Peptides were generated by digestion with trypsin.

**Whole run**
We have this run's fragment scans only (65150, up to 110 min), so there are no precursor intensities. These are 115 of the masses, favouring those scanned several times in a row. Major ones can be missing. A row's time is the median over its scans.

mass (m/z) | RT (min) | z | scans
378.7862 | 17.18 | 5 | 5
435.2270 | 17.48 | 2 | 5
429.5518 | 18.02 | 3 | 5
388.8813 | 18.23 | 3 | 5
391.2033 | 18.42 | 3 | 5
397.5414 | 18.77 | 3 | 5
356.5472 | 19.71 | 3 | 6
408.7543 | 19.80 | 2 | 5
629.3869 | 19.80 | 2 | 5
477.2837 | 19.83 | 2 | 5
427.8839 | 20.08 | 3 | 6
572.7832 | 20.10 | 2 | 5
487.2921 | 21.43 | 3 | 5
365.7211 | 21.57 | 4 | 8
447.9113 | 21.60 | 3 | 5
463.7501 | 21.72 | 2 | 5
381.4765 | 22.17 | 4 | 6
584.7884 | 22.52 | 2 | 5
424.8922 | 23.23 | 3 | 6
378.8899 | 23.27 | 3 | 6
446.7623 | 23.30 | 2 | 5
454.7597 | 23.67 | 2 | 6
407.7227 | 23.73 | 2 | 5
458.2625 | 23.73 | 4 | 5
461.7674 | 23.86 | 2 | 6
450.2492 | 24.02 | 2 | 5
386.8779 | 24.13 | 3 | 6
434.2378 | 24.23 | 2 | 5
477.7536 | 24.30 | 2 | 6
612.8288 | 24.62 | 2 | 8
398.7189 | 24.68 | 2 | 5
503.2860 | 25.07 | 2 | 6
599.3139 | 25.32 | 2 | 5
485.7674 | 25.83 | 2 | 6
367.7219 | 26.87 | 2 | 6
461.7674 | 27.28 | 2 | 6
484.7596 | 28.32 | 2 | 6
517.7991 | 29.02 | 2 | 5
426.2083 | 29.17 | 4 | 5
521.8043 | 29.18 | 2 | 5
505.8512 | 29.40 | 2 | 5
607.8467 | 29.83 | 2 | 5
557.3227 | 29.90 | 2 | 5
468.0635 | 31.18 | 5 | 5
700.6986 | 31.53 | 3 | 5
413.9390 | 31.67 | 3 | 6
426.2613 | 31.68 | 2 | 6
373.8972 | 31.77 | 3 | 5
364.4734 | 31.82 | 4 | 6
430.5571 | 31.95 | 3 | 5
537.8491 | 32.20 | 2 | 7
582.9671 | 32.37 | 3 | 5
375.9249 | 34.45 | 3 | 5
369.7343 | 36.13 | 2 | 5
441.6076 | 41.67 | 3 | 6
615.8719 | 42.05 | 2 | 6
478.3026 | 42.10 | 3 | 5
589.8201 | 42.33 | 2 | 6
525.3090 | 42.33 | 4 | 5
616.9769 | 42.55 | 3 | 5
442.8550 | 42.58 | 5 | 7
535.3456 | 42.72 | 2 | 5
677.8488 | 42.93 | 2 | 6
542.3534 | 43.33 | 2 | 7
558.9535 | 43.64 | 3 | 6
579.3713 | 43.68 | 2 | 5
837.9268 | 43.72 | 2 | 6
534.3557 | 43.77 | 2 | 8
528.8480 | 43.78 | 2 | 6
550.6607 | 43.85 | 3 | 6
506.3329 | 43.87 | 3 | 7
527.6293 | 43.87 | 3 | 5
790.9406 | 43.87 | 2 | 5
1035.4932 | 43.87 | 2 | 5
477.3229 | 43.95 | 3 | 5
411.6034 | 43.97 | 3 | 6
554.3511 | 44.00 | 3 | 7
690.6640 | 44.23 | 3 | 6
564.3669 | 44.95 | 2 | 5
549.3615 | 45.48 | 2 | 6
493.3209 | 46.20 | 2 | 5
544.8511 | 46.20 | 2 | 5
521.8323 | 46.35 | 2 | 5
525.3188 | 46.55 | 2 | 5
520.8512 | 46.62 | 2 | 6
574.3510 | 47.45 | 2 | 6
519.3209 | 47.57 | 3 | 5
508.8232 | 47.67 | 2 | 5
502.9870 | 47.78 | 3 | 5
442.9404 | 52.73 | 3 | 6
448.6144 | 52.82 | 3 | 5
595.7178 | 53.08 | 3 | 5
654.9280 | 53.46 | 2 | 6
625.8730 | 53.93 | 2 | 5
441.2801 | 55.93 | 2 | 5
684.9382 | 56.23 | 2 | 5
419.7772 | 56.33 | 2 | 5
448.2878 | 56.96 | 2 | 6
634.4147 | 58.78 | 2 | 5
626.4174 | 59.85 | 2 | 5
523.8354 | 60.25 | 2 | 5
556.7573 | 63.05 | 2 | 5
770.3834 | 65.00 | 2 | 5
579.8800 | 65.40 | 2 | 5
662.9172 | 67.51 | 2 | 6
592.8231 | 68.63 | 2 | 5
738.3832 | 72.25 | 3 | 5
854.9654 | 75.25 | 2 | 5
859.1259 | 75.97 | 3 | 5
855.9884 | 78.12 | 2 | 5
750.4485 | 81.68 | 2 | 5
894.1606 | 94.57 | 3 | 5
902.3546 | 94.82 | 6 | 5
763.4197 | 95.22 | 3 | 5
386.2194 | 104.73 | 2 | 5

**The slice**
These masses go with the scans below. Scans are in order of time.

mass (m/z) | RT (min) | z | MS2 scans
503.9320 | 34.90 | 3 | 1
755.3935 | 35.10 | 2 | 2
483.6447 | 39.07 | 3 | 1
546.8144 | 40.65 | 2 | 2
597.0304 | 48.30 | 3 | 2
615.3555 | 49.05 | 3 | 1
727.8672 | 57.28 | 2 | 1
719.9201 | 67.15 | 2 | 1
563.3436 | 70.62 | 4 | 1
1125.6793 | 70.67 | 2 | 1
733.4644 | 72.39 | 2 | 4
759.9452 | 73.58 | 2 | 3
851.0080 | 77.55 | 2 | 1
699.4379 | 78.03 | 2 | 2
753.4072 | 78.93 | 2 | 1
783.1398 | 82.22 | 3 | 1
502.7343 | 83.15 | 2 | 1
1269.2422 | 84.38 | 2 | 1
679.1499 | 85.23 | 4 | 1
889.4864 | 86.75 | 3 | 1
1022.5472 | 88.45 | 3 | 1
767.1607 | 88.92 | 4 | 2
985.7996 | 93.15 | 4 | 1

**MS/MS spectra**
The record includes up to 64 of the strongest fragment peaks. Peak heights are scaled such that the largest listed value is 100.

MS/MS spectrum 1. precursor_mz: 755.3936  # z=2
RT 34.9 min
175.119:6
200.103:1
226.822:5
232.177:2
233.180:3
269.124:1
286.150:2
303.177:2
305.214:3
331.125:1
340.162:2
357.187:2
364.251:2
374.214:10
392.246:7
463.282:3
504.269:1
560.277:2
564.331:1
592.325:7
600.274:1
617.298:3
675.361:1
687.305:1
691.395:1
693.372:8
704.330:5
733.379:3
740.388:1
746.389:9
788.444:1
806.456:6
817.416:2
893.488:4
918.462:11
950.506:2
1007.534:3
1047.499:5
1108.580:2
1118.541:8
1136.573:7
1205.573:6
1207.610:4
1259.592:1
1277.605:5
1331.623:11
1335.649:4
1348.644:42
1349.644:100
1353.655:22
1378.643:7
Fragment annotation:
* 175.119 = y1
* 303.177 = y2
* 374.214 = y3
* 560.277 = y5
* 617.298 = y6
* 704.330 = y7
* 817.416 = y8
* 918.462 = y9
* 1047.499 = y10
* 1118.541 = y11
* 392.246 = b1
* 463.282 = b2
* 592.325 = b3
* 693.372 = b4
* 806.456 = b5
* 893.488 = b6
* 950.506 = b7
* 1007.534 = b8
* 1136.573 = b9
* 1207.610 = b10
* 286.150 = y2-NH3
* 357.187 = y3-NH3
* 600.274 = y6-NH3
* 687.305 = y7-NH3
* 675.361 = b4-H2O
* 788.444 = b5-H2O
* 364.251 = a1
* 564.331 = a3
* 1108.580 = a9
* 746.389 = p-H2O²⁺
* 331.125 = int. SGGE
* 305.214 = intact tag
Proposed peptides:
* [+304.2071]-SAETLSGGEAQR 99%

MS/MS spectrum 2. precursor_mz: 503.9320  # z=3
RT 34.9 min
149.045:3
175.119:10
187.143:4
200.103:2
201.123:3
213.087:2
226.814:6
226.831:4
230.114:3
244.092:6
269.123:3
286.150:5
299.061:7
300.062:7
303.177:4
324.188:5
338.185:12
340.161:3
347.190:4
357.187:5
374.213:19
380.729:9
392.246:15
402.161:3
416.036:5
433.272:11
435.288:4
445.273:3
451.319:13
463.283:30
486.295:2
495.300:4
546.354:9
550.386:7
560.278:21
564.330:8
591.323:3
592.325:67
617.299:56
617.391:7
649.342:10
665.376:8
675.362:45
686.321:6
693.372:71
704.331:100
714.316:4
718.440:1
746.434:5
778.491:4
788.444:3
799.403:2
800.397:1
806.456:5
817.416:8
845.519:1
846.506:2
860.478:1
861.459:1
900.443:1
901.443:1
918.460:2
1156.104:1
The same neutral mass as scan 1, at another charge and at about the same time. The peaks in common include scan 1's y1, y2, y3, y5, y6, y7, y8 and y9.
Fragment annotation:
* 175.119 = y1
* 303.177 = y2
* 374.213 = y3
* 560.278 = y5
* 617.299 = y6
* 704.331 = y7
* 817.416 = y8
* 918.460 = y9
* 392.246 = b1
* 463.283 = b2
* 592.325 = b3
* 693.372 = b4
* 806.456 = b5
* 286.150 = y2-NH3
* 357.187 = y3-NH3
* 686.321 = y7-H2O
* 799.403 = y8-H2O
* 900.443 = y9-H2O
* 901.443 = y9-NH3
* 445.273 = b2-H2O
* 675.362 = b4-H2O
* 788.444 = b5-H2O
* 435.288 = a2
* 564.330 = a3
* 665.376 = a4
* 200.103 = int. AQ
* 201.123 = int. LS
* 244.092 = int. GGE
Proposed peptides:
* [+304.2071]-SAETLSGGEAQR 99%

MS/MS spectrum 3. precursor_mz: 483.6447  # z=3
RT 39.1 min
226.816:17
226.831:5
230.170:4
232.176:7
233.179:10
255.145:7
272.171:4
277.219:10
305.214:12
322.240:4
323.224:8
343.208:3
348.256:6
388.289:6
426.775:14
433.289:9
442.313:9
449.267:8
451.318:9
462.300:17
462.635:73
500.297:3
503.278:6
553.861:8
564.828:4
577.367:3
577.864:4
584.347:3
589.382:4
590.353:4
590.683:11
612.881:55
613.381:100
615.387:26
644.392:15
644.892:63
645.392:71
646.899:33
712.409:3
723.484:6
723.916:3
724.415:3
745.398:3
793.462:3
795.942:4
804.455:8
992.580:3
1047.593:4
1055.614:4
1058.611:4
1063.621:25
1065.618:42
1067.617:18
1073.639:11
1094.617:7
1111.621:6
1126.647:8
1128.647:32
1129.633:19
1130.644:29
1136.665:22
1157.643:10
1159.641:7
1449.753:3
Fragment annotation:
* 272.171 = y2
* 343.208 = y3
* 584.347 = y5
* 712.409 = y6
* 433.289 = b2²⁺
* 553.861 = b4²⁺
* 589.382 = b5²⁺
* 255.145 = y2-NH3
* 305.214 = intact tag
Proposed peptides:
* [+304.2071]-K[+304.2071]QLQAPR 90%

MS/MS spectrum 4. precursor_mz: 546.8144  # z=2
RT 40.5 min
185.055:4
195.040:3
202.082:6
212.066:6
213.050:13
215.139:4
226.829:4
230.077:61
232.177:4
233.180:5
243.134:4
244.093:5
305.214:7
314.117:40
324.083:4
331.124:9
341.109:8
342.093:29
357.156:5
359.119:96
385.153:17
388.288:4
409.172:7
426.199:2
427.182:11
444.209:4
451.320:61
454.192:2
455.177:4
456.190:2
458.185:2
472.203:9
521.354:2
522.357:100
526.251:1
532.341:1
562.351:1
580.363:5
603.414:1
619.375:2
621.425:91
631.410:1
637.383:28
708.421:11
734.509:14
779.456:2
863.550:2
Fragment annotation:
* 451.320 = y1
* 522.357 = y2
* 621.425 = y3
* 472.203 = b4
* 603.414 = y3-H2O
* 454.192 = b4-H2O
* 455.177 = b4-NH3
* 444.209 = a4
* 305.214 = intact tag
Proposed peptides:
* [+42.0106]-NISDVAK[+304.2071] 30%

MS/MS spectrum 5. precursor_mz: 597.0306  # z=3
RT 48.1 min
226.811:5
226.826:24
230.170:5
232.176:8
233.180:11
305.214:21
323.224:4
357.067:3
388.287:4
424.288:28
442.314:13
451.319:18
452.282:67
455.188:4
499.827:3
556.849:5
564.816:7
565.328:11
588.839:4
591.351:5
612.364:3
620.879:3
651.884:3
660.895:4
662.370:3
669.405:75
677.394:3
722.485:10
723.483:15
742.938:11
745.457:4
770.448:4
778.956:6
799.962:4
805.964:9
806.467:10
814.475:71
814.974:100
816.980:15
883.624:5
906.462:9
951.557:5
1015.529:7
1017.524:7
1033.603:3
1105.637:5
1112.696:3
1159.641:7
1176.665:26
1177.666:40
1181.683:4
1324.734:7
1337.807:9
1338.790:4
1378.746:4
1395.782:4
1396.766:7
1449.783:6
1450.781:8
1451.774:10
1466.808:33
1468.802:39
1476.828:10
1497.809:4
Fragment annotation:
* 451.319 = y1
* 883.624 = y2
* 442.314 = y2²⁺
* 499.827 = y3²⁺
* 1112.696 = y4
* 556.849 = y4²⁺
* 620.879 = y5²⁺
* 1337.807 = y6
* 669.405 = y6²⁺
* 452.282 = b1
* 677.394 = b3
* 906.462 = b5
* 612.364 = y5-NH3²⁺
* 660.895 = y6-NH3²⁺
* 424.288 = a1
* 591.351 = p-NH3³⁺
* 455.188 = int. PQND
* 305.214 = intact tag
Proposed peptides:
* [+304.2071]-FPQNDK[+304.2071]K[+304.2071] 99%

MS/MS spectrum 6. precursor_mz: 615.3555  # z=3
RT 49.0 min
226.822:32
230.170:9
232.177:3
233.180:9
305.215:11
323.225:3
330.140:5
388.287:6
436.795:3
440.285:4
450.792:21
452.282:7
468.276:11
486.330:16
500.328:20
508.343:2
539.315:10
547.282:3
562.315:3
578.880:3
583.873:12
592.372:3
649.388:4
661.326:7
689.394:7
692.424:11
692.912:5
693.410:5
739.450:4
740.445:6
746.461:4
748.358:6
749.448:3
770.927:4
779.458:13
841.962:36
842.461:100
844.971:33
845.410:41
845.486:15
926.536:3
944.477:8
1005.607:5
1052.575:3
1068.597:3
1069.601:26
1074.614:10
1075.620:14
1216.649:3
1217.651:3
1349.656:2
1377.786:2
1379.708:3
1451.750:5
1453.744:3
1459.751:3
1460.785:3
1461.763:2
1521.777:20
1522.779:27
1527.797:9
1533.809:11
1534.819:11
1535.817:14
Fragment annotation:
* 547.282 = y5
* 661.326 = y7
* 748.358 = y8
* 845.410 = y9
* 944.477 = y10
* 468.276 = b1
* 450.792 = b2²⁺
* 500.328 = b3²⁺
* 592.372 = b5²⁺
* 649.388 = b7²⁺
* 692.912 = b8²⁺
* 749.448 = b9²⁺
* 330.140 = y3-NH3
* 740.445 = b9-H2O²⁺
* 440.285 = a1
* 305.215 = intact tag
* 693.410 = b8²⁺+i
Proposed peptides:
* [+304.2071]-YK[+304.2071]VPSGGSLGDR 99%

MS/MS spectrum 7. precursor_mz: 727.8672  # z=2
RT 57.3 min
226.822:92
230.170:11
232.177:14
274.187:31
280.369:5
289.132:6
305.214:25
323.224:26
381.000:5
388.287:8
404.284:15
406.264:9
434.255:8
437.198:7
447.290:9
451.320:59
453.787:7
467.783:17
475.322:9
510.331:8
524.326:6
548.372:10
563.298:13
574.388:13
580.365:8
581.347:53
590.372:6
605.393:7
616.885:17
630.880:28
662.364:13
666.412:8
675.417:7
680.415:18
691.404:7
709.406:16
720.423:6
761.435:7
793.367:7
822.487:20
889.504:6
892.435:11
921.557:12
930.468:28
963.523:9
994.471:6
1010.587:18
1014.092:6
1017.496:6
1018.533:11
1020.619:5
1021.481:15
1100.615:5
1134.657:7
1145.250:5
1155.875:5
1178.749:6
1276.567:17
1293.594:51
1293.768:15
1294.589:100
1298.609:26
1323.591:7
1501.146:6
Fragment annotation:
* 437.198 = y3
* 793.367 = y7
* 892.435 = y8
* 1021.481 = y9
* 434.255 = b1
* 563.298 = b2
* 662.364 = b3
* 761.435 = b4
* 1018.533 = b7
* 289.132 = y2-NH3
* 406.264 = a1
* 305.214 = intact tag
Proposed peptides:
* [+304.2071]-EEVVGAEMMR 90%

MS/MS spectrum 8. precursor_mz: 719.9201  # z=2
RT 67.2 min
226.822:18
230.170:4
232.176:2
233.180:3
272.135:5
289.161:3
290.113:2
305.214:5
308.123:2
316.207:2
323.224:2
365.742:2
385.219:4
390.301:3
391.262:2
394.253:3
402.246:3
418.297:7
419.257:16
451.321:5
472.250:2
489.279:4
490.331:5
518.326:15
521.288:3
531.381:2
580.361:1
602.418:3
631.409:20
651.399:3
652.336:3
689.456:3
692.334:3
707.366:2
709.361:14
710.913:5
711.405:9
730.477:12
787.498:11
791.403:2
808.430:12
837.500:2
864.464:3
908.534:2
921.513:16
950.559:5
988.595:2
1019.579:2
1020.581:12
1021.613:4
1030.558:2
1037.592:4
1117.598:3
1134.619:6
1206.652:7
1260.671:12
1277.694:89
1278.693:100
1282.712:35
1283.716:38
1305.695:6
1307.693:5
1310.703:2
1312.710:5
Fragment annotation:
* 289.161 = y3
* 402.246 = y4
* 489.279 = y5
* 652.336 = y6
* 709.361 = y7
* 808.430 = y8
* 921.513 = y9
* 1020.581 = y10
* 419.257 = b1
* 518.326 = b2
* 631.409 = b3
* 730.477 = b4
* 787.498 = b5
* 950.559 = b6
* 1037.592 = b7
* 272.135 = y3-NH3
* 385.219 = y4-NH3
* 472.250 = y5-NH3
* 692.334 = y7-NH3
* 791.403 = y8-NH3
* 1019.579 = b7-H2O
* 391.262 = a1
* 490.331 = a2
* 710.913 = p-H2O²⁺
* 711.405 = p-NH3²⁺
* 290.113 = int. GYS-H2O
* 308.123 = int. GYS
* 305.214 = intact tag
Proposed peptides:
* [+304.2071]-NVLVGYSLGGR 99%
Probable second peptide in the scan: [+304.2071]-IIASVAEK[+304.2071], 2+, precursor 719.96. Ions: y1 451.321, b2 531.381, y2 580.361, b3 602.418, y3 651.399, y5 837.500, y6 908.534, b7 988.595, y7 1021.613

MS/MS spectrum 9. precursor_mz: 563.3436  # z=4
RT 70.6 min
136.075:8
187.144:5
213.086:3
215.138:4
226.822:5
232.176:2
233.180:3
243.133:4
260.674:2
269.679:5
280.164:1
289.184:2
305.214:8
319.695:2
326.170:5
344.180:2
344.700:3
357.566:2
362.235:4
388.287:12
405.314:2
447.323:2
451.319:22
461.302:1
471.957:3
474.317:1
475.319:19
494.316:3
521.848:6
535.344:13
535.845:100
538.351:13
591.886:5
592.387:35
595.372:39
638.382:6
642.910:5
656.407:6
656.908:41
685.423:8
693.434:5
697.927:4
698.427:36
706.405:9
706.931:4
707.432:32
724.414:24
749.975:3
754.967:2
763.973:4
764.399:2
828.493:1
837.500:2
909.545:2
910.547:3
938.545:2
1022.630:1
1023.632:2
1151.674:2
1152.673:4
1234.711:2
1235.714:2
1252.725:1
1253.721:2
Fragment annotation:
* 451.319 = y1
* 538.351 = y2
* 269.679 = y2²⁺
* 595.372 = y3
* 724.414 = y4
* 837.500 = y5
* 938.545 = y6
* 362.235 = b1
* 475.319 = b2
* 638.382 = b3
* 535.845 = b4²⁺
* 592.387 = b5²⁺
* 656.908 = b6²⁺
* 707.432 = b7²⁺
* 763.973 = b8²⁺
* 828.493 = b9²⁺
* 260.674 = y2-H2O²⁺
* 289.184 = y3-H2O²⁺
* 706.405 = y4-H2O
* 698.427 = b7-H2O²⁺
* 754.967 = b8-H2O²⁺
* 447.323 = a2
* 187.144 = int. TI-CO
* 215.138 = int. TI
* 243.133 = int. LE
* 326.170 = int. LET-H2O
* 344.180 = int. LET
* 136.075 = imm(Y)
* 305.214 = intact tag
Proposed peptides:
* [+304.2071]-GIYK[+304.2071]LETIEGSK[+304.2071] 99%

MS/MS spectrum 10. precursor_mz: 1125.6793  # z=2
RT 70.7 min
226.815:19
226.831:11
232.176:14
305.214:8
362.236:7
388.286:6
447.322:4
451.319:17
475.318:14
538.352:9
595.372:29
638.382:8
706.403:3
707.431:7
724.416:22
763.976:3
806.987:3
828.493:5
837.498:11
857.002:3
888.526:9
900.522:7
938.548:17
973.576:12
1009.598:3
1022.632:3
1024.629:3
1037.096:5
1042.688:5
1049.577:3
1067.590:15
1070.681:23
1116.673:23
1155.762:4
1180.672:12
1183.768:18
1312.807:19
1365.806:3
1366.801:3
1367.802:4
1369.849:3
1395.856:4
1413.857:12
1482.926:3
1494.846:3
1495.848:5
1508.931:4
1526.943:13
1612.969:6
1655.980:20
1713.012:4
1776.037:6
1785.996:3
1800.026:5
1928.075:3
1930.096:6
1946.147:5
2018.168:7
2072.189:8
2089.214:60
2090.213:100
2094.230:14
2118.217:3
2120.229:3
The same neutral mass as scan 9, in a different charge state and at about the same time. The peaks in common include scan 9's b8²⁺, b9²⁺, y1, y2, y3, y4, y5 and y6.
Fragment annotation:
* 451.319 = y1
* 538.352 = y2
* 595.372 = y3
* 724.416 = y4
* 837.498 = y5
* 938.548 = y6
* 1067.590 = y7
* 1180.672 = y8
* 1612.969 = y9
* 806.987 = y9²⁺
* 1776.037 = y10
* 888.526 = y10²⁺
* 362.236 = b1
* 475.318 = b2
* 638.382 = b3
* 1070.681 = b4
* 1183.768 = b5
* 1312.807 = b6
* 1413.857 = b7
* 707.431 = b7²⁺
* 1526.943 = b8
* 763.976 = b8²⁺
* 1655.980 = b9
* 828.493 = b9²⁺
* 1713.012 = b10
* 857.002 = b10²⁺
* 1800.026 = b11
* 900.522 = b11²⁺
* 706.403 = y4-H2O
* 1049.577 = y7-H2O
* 1395.856 = b7-H2O
* 1508.931 = b8-H2O
* 447.322 = a2
* 1042.688 = a4
* 1116.673 = p-H2O²⁺
* 305.214 = intact tag
Proposed peptides:
* [+304.2071]-GIYK[+304.2071]LETIEGSK[+304.2071] 99%

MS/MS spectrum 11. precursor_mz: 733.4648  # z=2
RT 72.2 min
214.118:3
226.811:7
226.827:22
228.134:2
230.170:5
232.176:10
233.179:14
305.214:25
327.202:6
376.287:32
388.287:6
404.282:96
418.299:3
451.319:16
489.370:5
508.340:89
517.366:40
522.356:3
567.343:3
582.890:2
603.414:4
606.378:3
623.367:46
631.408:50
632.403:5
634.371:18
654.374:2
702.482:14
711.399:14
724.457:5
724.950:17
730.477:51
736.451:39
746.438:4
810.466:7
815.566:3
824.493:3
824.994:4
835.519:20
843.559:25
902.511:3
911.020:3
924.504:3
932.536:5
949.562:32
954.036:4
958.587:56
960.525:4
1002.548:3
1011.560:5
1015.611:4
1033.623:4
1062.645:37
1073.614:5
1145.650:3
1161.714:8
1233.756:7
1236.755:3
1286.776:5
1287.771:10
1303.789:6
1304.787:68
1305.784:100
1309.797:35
Fragment annotation:
* 451.319 = y1
* 508.340 = y2
* 623.367 = y3
* 736.451 = y4
* 835.519 = y5
* 949.562 = y6
* 1062.645 = y7
* 404.282 = b1
* 517.366 = b2
* 631.408 = b3
* 730.477 = b4
* 843.559 = b5
* 958.587 = b6
* 1015.611 = b7
* 932.536 = y6-NH3
* 376.287 = a1
* 489.370 = a2
* 603.414 = a3
* 702.482 = a4
* 815.566 = a5
* 724.457 = p-H2O²⁺
* 724.950 = p-NH3²⁺
* 214.118 = int. NV
* 228.134 = int. IN
* 327.202 = int. INV
* 305.214 = intact tag
Proposed peptides:
* [+304.2071]-VINVIN[+0.9840]GK[+304.2071] 99%

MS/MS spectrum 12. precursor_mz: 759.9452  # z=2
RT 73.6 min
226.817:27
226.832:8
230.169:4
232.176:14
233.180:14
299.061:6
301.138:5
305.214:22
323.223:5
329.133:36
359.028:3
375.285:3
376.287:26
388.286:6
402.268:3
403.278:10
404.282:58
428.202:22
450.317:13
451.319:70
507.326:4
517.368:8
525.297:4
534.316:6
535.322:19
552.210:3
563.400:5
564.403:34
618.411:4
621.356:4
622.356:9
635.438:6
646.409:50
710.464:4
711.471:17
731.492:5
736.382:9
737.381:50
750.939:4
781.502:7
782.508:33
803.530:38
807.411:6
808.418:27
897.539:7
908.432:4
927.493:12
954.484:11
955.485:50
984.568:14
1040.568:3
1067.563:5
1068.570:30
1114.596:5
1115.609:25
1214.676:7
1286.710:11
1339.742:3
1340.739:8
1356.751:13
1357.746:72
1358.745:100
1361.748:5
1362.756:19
Fragment annotation:
* 451.319 = y1
* 564.403 = y2
* 711.471 = y3
* 782.508 = y4
* 897.539 = y5
* 984.568 = y6
* 1115.609 = y7
* 404.282 = b1
* 535.322 = b2
* 622.356 = b3
* 737.381 = b4
* 808.418 = b5
* 955.485 = b6
* 1068.570 = b7
* 376.287 = a1
* 507.326 = a2
* 927.493 = a6
* 750.939 = p-H2O²⁺
* 305.214 = intact tag
Proposed peptides:
* [+304.2071]-VMSDAFIK[+304.2071] 99%

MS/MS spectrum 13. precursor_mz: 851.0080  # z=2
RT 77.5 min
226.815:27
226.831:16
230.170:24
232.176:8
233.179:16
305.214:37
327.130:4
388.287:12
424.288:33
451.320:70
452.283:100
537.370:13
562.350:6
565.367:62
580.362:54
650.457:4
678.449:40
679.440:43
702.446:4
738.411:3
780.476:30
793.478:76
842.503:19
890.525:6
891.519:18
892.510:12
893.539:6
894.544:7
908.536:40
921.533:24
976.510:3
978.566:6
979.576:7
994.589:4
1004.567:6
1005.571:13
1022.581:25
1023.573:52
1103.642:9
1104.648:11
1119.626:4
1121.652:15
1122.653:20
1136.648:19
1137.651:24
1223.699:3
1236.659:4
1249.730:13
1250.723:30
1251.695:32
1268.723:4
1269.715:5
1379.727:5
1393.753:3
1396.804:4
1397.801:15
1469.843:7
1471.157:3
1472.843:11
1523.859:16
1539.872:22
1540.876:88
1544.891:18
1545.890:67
Fragment annotation:
* 451.320 = y1
* 580.362 = y2
* 780.476 = y4
* 908.536 = y5
* 1023.573 = y6
* 1136.648 = y7
* 1249.730 = y8
* 452.283 = b1
* 565.367 = b2
* 678.449 = b3
* 793.478 = b4
* 921.533 = b5
* 1022.581 = b6
* 1121.652 = b7
* 562.350 = y2-H2O
* 890.525 = y5-H2O
* 891.519 = y5-NH3
* 1119.626 = y7-NH3
* 1004.567 = b6-H2O
* 1103.642 = b7-H2O
* 424.288 = a1
* 537.370 = a2
* 650.457 = a3
* 893.539 = a5
* 994.589 = a6
* 305.214 = intact tag
* 894.544 = a5+i
* 1104.648 = b7-H2O+i
* 1122.653 = b7+i
* 1137.651 = y7+i
Proposed peptides:
* [+304.2071]-FLLDQTVEK[+304.2071] 99%

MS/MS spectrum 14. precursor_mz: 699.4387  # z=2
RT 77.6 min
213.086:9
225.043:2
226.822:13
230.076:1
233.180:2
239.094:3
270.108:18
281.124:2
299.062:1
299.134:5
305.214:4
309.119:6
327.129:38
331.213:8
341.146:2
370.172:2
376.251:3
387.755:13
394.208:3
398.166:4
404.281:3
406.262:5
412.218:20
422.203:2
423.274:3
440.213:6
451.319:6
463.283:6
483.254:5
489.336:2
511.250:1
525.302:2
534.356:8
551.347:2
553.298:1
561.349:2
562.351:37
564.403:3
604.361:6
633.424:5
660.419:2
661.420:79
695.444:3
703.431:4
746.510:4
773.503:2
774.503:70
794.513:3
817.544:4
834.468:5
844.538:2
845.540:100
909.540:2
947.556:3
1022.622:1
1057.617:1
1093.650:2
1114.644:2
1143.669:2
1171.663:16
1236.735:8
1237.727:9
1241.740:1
Fragment annotation:
* 451.319 = y1
* 564.403 = y2
* 695.444 = y3
* 794.513 = y4
* 909.540 = y5
* 1022.622 = y6
* 376.251 = b1
* 489.336 = b2
* 604.361 = b3
* 703.431 = b4
* 834.468 = b5
* 947.556 = b6
* 305.214 = intact tag
Proposed peptides:
* [+304.2071]-ALN[+0.9840]VMLK[+304.2071] 85%

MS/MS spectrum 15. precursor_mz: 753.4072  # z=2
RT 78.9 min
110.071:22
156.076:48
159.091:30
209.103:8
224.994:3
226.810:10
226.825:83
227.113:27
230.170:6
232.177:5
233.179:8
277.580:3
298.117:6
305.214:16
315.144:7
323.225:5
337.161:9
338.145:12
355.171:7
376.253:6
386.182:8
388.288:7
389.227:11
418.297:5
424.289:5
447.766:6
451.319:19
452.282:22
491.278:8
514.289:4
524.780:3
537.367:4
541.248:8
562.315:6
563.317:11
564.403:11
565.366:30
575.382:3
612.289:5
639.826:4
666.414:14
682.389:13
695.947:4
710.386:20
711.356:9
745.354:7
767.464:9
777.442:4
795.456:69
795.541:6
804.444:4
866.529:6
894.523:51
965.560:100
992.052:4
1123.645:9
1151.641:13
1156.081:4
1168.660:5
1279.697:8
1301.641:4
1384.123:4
Fragment annotation:
* 156.076 = y1
* 227.113 = y2
* 355.171 = y3
* 541.248 = y4
* 612.289 = y5
* 711.356 = y6
* 452.282 = b1
* 565.366 = b2
* 666.414 = b3
* 795.456 = b4
* 894.523 = b5
* 965.560 = b6
* 1151.641 = b7
* 1279.697 = b8
* 209.103 = y2-H2O
* 337.161 = y3-H2O
* 338.145 = y3-NH3
* 777.442 = b4-H2O
* 424.289 = a1
* 537.367 = a2
* 767.464 = a4
* 866.529 = a5
* 1123.645 = a7
* 315.144 = int. WQ
* 386.182 = int. AWQ
* 110.071 = imm(H)
* 159.091 = imm(W)
* 305.214 = intact tag
Proposed peptides:
* [+304.2071]-FITEVAWQAH 99%

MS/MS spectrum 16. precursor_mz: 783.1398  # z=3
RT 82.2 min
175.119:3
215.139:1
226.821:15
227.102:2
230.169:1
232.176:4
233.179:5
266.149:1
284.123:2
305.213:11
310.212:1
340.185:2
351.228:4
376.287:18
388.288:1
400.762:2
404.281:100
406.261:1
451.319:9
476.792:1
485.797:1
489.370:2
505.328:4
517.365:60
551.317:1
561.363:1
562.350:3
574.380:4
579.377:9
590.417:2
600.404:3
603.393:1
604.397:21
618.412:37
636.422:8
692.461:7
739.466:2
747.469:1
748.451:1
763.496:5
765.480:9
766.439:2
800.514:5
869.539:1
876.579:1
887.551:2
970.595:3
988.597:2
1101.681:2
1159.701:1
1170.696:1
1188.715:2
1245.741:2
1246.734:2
Fragment annotation:
* 451.319 = y1
* 579.377 = y2
* 692.461 = y3
* 763.496 = y4
* 876.579 = y5
* 1159.701 = y8
* 1246.734 = y9
* 406.261 = b1
* 505.328 = b2
* 604.397 = b3
* 800.514 = b5
* 887.551 = b6
* 988.597 = b7
* 1101.681 = b8
* 1188.715 = b9
* 1245.741 = b10
* 561.363 = y2-H2O
* 562.350 = y2-NH3
* 869.539 = b6-H2O
* 970.595 = b7-H2O
* 1170.696 = b9-H2O
* 284.123 = int. GPE
* 340.185 = int. PEL
* 305.213 = intact tag
Proposed peptides:
* [+304.2071]-TVVPVSTLSGPELALQK[+304.2071] 99%

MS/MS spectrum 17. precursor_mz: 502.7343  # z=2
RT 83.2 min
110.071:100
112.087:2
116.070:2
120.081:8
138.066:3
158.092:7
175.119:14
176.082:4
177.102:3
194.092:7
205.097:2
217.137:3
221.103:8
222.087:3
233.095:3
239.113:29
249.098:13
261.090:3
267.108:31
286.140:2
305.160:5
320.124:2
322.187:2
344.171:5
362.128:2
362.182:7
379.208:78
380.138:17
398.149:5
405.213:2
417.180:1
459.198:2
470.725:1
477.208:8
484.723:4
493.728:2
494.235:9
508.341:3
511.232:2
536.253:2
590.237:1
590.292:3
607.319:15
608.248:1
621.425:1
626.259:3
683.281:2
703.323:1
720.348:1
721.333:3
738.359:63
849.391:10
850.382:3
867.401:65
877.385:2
Fragment annotation: no ion series assigned
Proposed peptides: not identified

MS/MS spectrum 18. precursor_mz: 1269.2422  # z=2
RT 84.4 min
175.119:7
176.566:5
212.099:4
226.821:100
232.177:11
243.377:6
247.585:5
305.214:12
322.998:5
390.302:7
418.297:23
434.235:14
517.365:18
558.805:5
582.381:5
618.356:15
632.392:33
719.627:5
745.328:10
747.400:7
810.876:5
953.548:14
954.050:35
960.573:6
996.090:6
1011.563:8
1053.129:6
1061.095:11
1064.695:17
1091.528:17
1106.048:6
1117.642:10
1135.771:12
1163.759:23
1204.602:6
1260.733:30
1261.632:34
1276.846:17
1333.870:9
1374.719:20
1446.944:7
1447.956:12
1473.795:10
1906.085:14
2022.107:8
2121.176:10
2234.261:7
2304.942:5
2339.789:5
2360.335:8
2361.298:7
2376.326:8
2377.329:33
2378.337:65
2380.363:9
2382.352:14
Fragment annotation:
* 175.119 = y1
* 434.235 = y4
* 618.356 = y6
* 747.400 = y7
* 1091.528 = y10
* 1204.602 = y11
* 1261.632 = y12
* 1374.719 = y13
* 1473.795 = y14
* 1906.085 = y15
* 953.548 = y15²⁺
* 418.297 = b1
* 517.365 = b2
* 632.392 = b3
* 1064.695 = b4
* 1163.759 = b5
* 1276.846 = b6
* 1333.870 = b7
* 1446.944 = b8
* 960.573 = b12²⁺
* 996.090 = b13²⁺
* 390.302 = a1
* 1135.771 = a5
* 1260.733 = p-NH3²⁺
* 305.214 = intact tag
* 1447.956 = b8+i
Proposed peptides:
* [+304.2071]-LVDK[+304.2071]VIGITNEEAISTAR 99%

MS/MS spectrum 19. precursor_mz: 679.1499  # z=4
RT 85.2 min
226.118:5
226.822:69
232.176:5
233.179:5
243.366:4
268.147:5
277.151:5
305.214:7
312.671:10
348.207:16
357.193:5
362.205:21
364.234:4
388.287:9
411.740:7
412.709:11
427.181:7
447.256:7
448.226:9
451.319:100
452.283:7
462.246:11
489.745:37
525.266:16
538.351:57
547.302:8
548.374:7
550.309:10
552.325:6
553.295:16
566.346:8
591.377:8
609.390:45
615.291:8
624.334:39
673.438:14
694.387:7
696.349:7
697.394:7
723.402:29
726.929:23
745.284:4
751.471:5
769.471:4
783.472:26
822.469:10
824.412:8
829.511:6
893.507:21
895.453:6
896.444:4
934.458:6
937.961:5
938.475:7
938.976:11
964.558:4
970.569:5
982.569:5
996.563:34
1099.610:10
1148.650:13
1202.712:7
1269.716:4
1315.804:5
Fragment annotation:
* 451.319 = y1
* 538.351 = y2
* 609.390 = y3
* 1148.650 = y8
* 553.295 = b2
* 624.334 = b3
* 723.402 = b4
* 822.469 = b5
* 893.507 = b6
* 1202.712 = b9
* 1315.804 = b10
* 726.929 = b11²⁺
* 783.472 = b12²⁺
* 996.563 = b16²⁺
* 591.377 = y3-H2O
* 829.511 = b6-CH4SO
* 364.234 = int. LHL
* 427.181 = int. PAEE
* 673.438 = int. PLVLHL
* 305.214 = intact tag
Proposed peptides:
* [+304.2071]-TM[+15.9949]AVVAPLVLHLPAEEIASK[+304.2071] 99%

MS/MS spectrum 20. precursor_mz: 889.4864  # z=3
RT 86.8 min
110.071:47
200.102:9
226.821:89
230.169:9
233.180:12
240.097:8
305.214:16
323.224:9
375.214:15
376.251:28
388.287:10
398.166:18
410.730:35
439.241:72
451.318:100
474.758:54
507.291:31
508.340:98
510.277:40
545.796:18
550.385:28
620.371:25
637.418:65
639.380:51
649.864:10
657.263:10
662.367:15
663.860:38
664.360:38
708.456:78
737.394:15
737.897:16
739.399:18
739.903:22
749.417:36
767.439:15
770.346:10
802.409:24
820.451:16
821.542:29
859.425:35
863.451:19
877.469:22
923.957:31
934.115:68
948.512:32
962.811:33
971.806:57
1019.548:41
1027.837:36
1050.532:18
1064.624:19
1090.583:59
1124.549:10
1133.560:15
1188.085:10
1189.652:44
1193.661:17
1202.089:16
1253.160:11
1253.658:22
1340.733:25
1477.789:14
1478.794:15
Fragment annotation:
* 451.318 = y1
* 550.385 = y2
* 637.418 = y3
* 708.456 = y4
* 821.542 = y5
* 1064.624 = y7
* 1193.661 = y8
* 1340.733 = y9
* 1477.789 = y10
* 739.399 = y10²⁺
* 376.251 = b1
* 507.291 = b2
* 620.371 = b3
* 749.417 = b4
* 820.451 = b5
* 877.469 = b6
* 948.512 = b7
* 1019.548 = b8
* 1090.583 = b9
* 1189.652 = b10
* 663.860 = b11²⁺
* 737.394 = b12²⁺
* 859.425 = b14²⁺
* 200.102 = int. AGA
* 110.071 = imm(H)
* 305.214 = intact tag
* 664.360 = b11²⁺+i
* 737.897 = b12²⁺+i
* 739.903 = y10²⁺+i
* 1478.794 = y10+i
Proposed peptides:
* [+304.2071]-AMIEAGAAAVHFEDQLASVK[+304.2071] 99%

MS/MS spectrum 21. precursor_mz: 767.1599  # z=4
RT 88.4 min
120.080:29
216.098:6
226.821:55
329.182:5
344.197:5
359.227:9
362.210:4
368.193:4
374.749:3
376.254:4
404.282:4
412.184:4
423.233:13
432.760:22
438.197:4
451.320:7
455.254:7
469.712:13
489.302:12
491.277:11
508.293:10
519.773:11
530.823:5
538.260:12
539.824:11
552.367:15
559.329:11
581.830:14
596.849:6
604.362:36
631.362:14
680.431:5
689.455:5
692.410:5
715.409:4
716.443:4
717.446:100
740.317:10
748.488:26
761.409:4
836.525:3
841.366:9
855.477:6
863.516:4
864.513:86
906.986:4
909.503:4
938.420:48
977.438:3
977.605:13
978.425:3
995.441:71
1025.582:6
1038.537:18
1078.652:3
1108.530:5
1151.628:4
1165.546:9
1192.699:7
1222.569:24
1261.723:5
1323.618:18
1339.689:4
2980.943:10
Fragment annotation:
* 508.293 = y4
* 692.410 = y6
* 855.477 = y7
* 1025.582 = y9
* 581.830 = b8²⁺
* 1261.723 = b9
* 631.362 = b9²⁺
* 715.409 = b11²⁺
* 906.986 = b15²⁺
* 120.080 = imm(F)
Proposed peptides:
* [+304.2071]-RGESLPAFVPAGPDNPMGLYAIYIGR 90%

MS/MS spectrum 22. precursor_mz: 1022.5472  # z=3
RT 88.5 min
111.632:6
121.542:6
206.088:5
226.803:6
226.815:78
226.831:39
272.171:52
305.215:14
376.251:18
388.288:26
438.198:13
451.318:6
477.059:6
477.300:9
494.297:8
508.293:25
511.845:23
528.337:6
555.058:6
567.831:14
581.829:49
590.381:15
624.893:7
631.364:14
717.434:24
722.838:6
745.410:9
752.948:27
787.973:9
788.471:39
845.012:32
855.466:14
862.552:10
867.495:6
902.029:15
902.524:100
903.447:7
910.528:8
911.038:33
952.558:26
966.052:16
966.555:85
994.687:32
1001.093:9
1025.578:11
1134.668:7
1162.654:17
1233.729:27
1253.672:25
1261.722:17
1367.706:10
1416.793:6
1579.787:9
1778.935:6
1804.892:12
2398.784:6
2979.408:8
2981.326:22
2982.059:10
The same neutral mass as scan 21, at another charge and at about the same time. The peaks in common include that scan's b8²⁺, b9, b9²⁺, y4, y7 and y9.
Fragment annotation:
* 508.293 = y4
* 855.466 = y7
* 1025.578 = y9
* 1253.672 = y11
* 1367.706 = y12
* 1579.787 = y14
* 1804.892 = y17
* 1162.654 = b8
* 581.829 = b8²⁺
* 1261.722 = b9
* 631.364 = b9²⁺
* 1233.729 = a9
* 305.215 = intact tag
Proposed peptides:
* [+304.2071]-RGESLPAFVPAGPDNPMGLYAIYIGR 90%

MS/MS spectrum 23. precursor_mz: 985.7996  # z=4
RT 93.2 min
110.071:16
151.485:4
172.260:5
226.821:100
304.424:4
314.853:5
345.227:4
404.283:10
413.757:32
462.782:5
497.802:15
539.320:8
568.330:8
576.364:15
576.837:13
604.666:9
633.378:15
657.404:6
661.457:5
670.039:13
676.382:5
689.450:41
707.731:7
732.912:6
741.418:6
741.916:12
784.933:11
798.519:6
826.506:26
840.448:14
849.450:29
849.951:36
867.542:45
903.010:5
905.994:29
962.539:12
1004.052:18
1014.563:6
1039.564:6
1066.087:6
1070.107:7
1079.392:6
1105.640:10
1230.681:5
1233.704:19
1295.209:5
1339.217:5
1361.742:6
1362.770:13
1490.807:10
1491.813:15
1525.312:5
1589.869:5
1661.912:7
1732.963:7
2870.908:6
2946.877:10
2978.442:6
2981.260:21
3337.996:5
Fragment annotation:
* 657.404 = y6
* 867.542 = y8
* 1105.640 = y10
* 1233.704 = y12
* 1361.742 = y13
* 1490.807 = y14
* 1589.869 = y15
* 404.283 = b1
* 576.364 = b3
* 689.450 = b4
* 826.506 = b5
* 413.757 = b5²⁺
* 497.802 = b7²⁺
* 576.837 = b9²⁺
* 633.378 = b10²⁺
* 741.418 = b12²⁺
* 784.933 = b13²⁺
* 849.450 = b14²⁺
* 905.994 = b15²⁺
* 962.539 = b16²⁺
* 539.320 = b8-H2O²⁺
* 840.448 = b14-H2O²⁺
* 1004.052 = b17-H2O²⁺
* 661.457 = a4
* 798.519 = a5
* 110.071 = imm(H)
* 849.951 = b14²⁺+i
* 1491.813 = y14+i
Proposed peptides:
* [+304.2071]-VTAIHPATGISESELLTLAAAVEQGATHPLAQAIVR 99%

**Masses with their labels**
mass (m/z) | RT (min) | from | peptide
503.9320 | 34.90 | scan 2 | [+304.2071]-SAETLSGGEAQR
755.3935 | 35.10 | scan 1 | [+304.2071]-SAETLSGGEAQR
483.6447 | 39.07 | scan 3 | [+304.2071]-K[+304.2071]QLQAPR
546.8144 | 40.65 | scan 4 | [+42.0106]-NISDVAK[+304.2071] (only a guess)
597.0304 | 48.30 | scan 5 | [+304.2071]-FPQNDK[+304.2071]K[+304.2071]
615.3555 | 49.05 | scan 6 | [+304.2071]-YK[+304.2071]VPSGGSLGDR
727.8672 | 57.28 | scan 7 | [+304.2071]-EEVVGAEMMR
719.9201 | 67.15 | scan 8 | [+304.2071]-NVLVGYSLGGR
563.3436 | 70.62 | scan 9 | [+304.2071]-GIYK[+304.2071]LETIEGSK[+304.2071]
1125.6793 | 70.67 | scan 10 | [+304.2071]-GIYK[+304.2071]LETIEGSK[+304.2071]
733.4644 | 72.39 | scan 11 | [+304.2071]-VINVIN[+0.9840]GK[+304.2071]
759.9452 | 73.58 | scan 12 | [+304.2071]-VMSDAFIK[+304.2071]
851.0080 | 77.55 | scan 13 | [+304.2071]-FLLDQTVEK[+304.2071]
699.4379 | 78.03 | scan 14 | [+304.2071]-ALN[+0.9840]VMLK[+304.2071]
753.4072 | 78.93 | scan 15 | [+304.2071]-FITEVAWQAH
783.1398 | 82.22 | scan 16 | [+304.2071]-TVVPVSTLSGPELALQK[+304.2071]
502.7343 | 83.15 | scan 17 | unknown
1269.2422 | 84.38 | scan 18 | [+304.2071]-LVDK[+304.2071]VIGITNEEAISTAR
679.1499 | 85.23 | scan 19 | [+304.2071]-TM[+15.9949]AVVAPLVLHLPAEEIASK[+304.2071]
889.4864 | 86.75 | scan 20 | [+304.2071]-AMIEAGAAAVHFEDQLASVK[+304.2071]
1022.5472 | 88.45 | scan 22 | [+304.2071]-RGESLPAFVPAGPDNPMGLYAIYIGR
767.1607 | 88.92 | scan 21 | [+304.2071]-RGESLPAFVPAGPDNPMGLYAIYIGR
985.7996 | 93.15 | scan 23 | [+304.2071]-VTAIHPATGISESELLTLAAAVEQGATHPLAQAIVR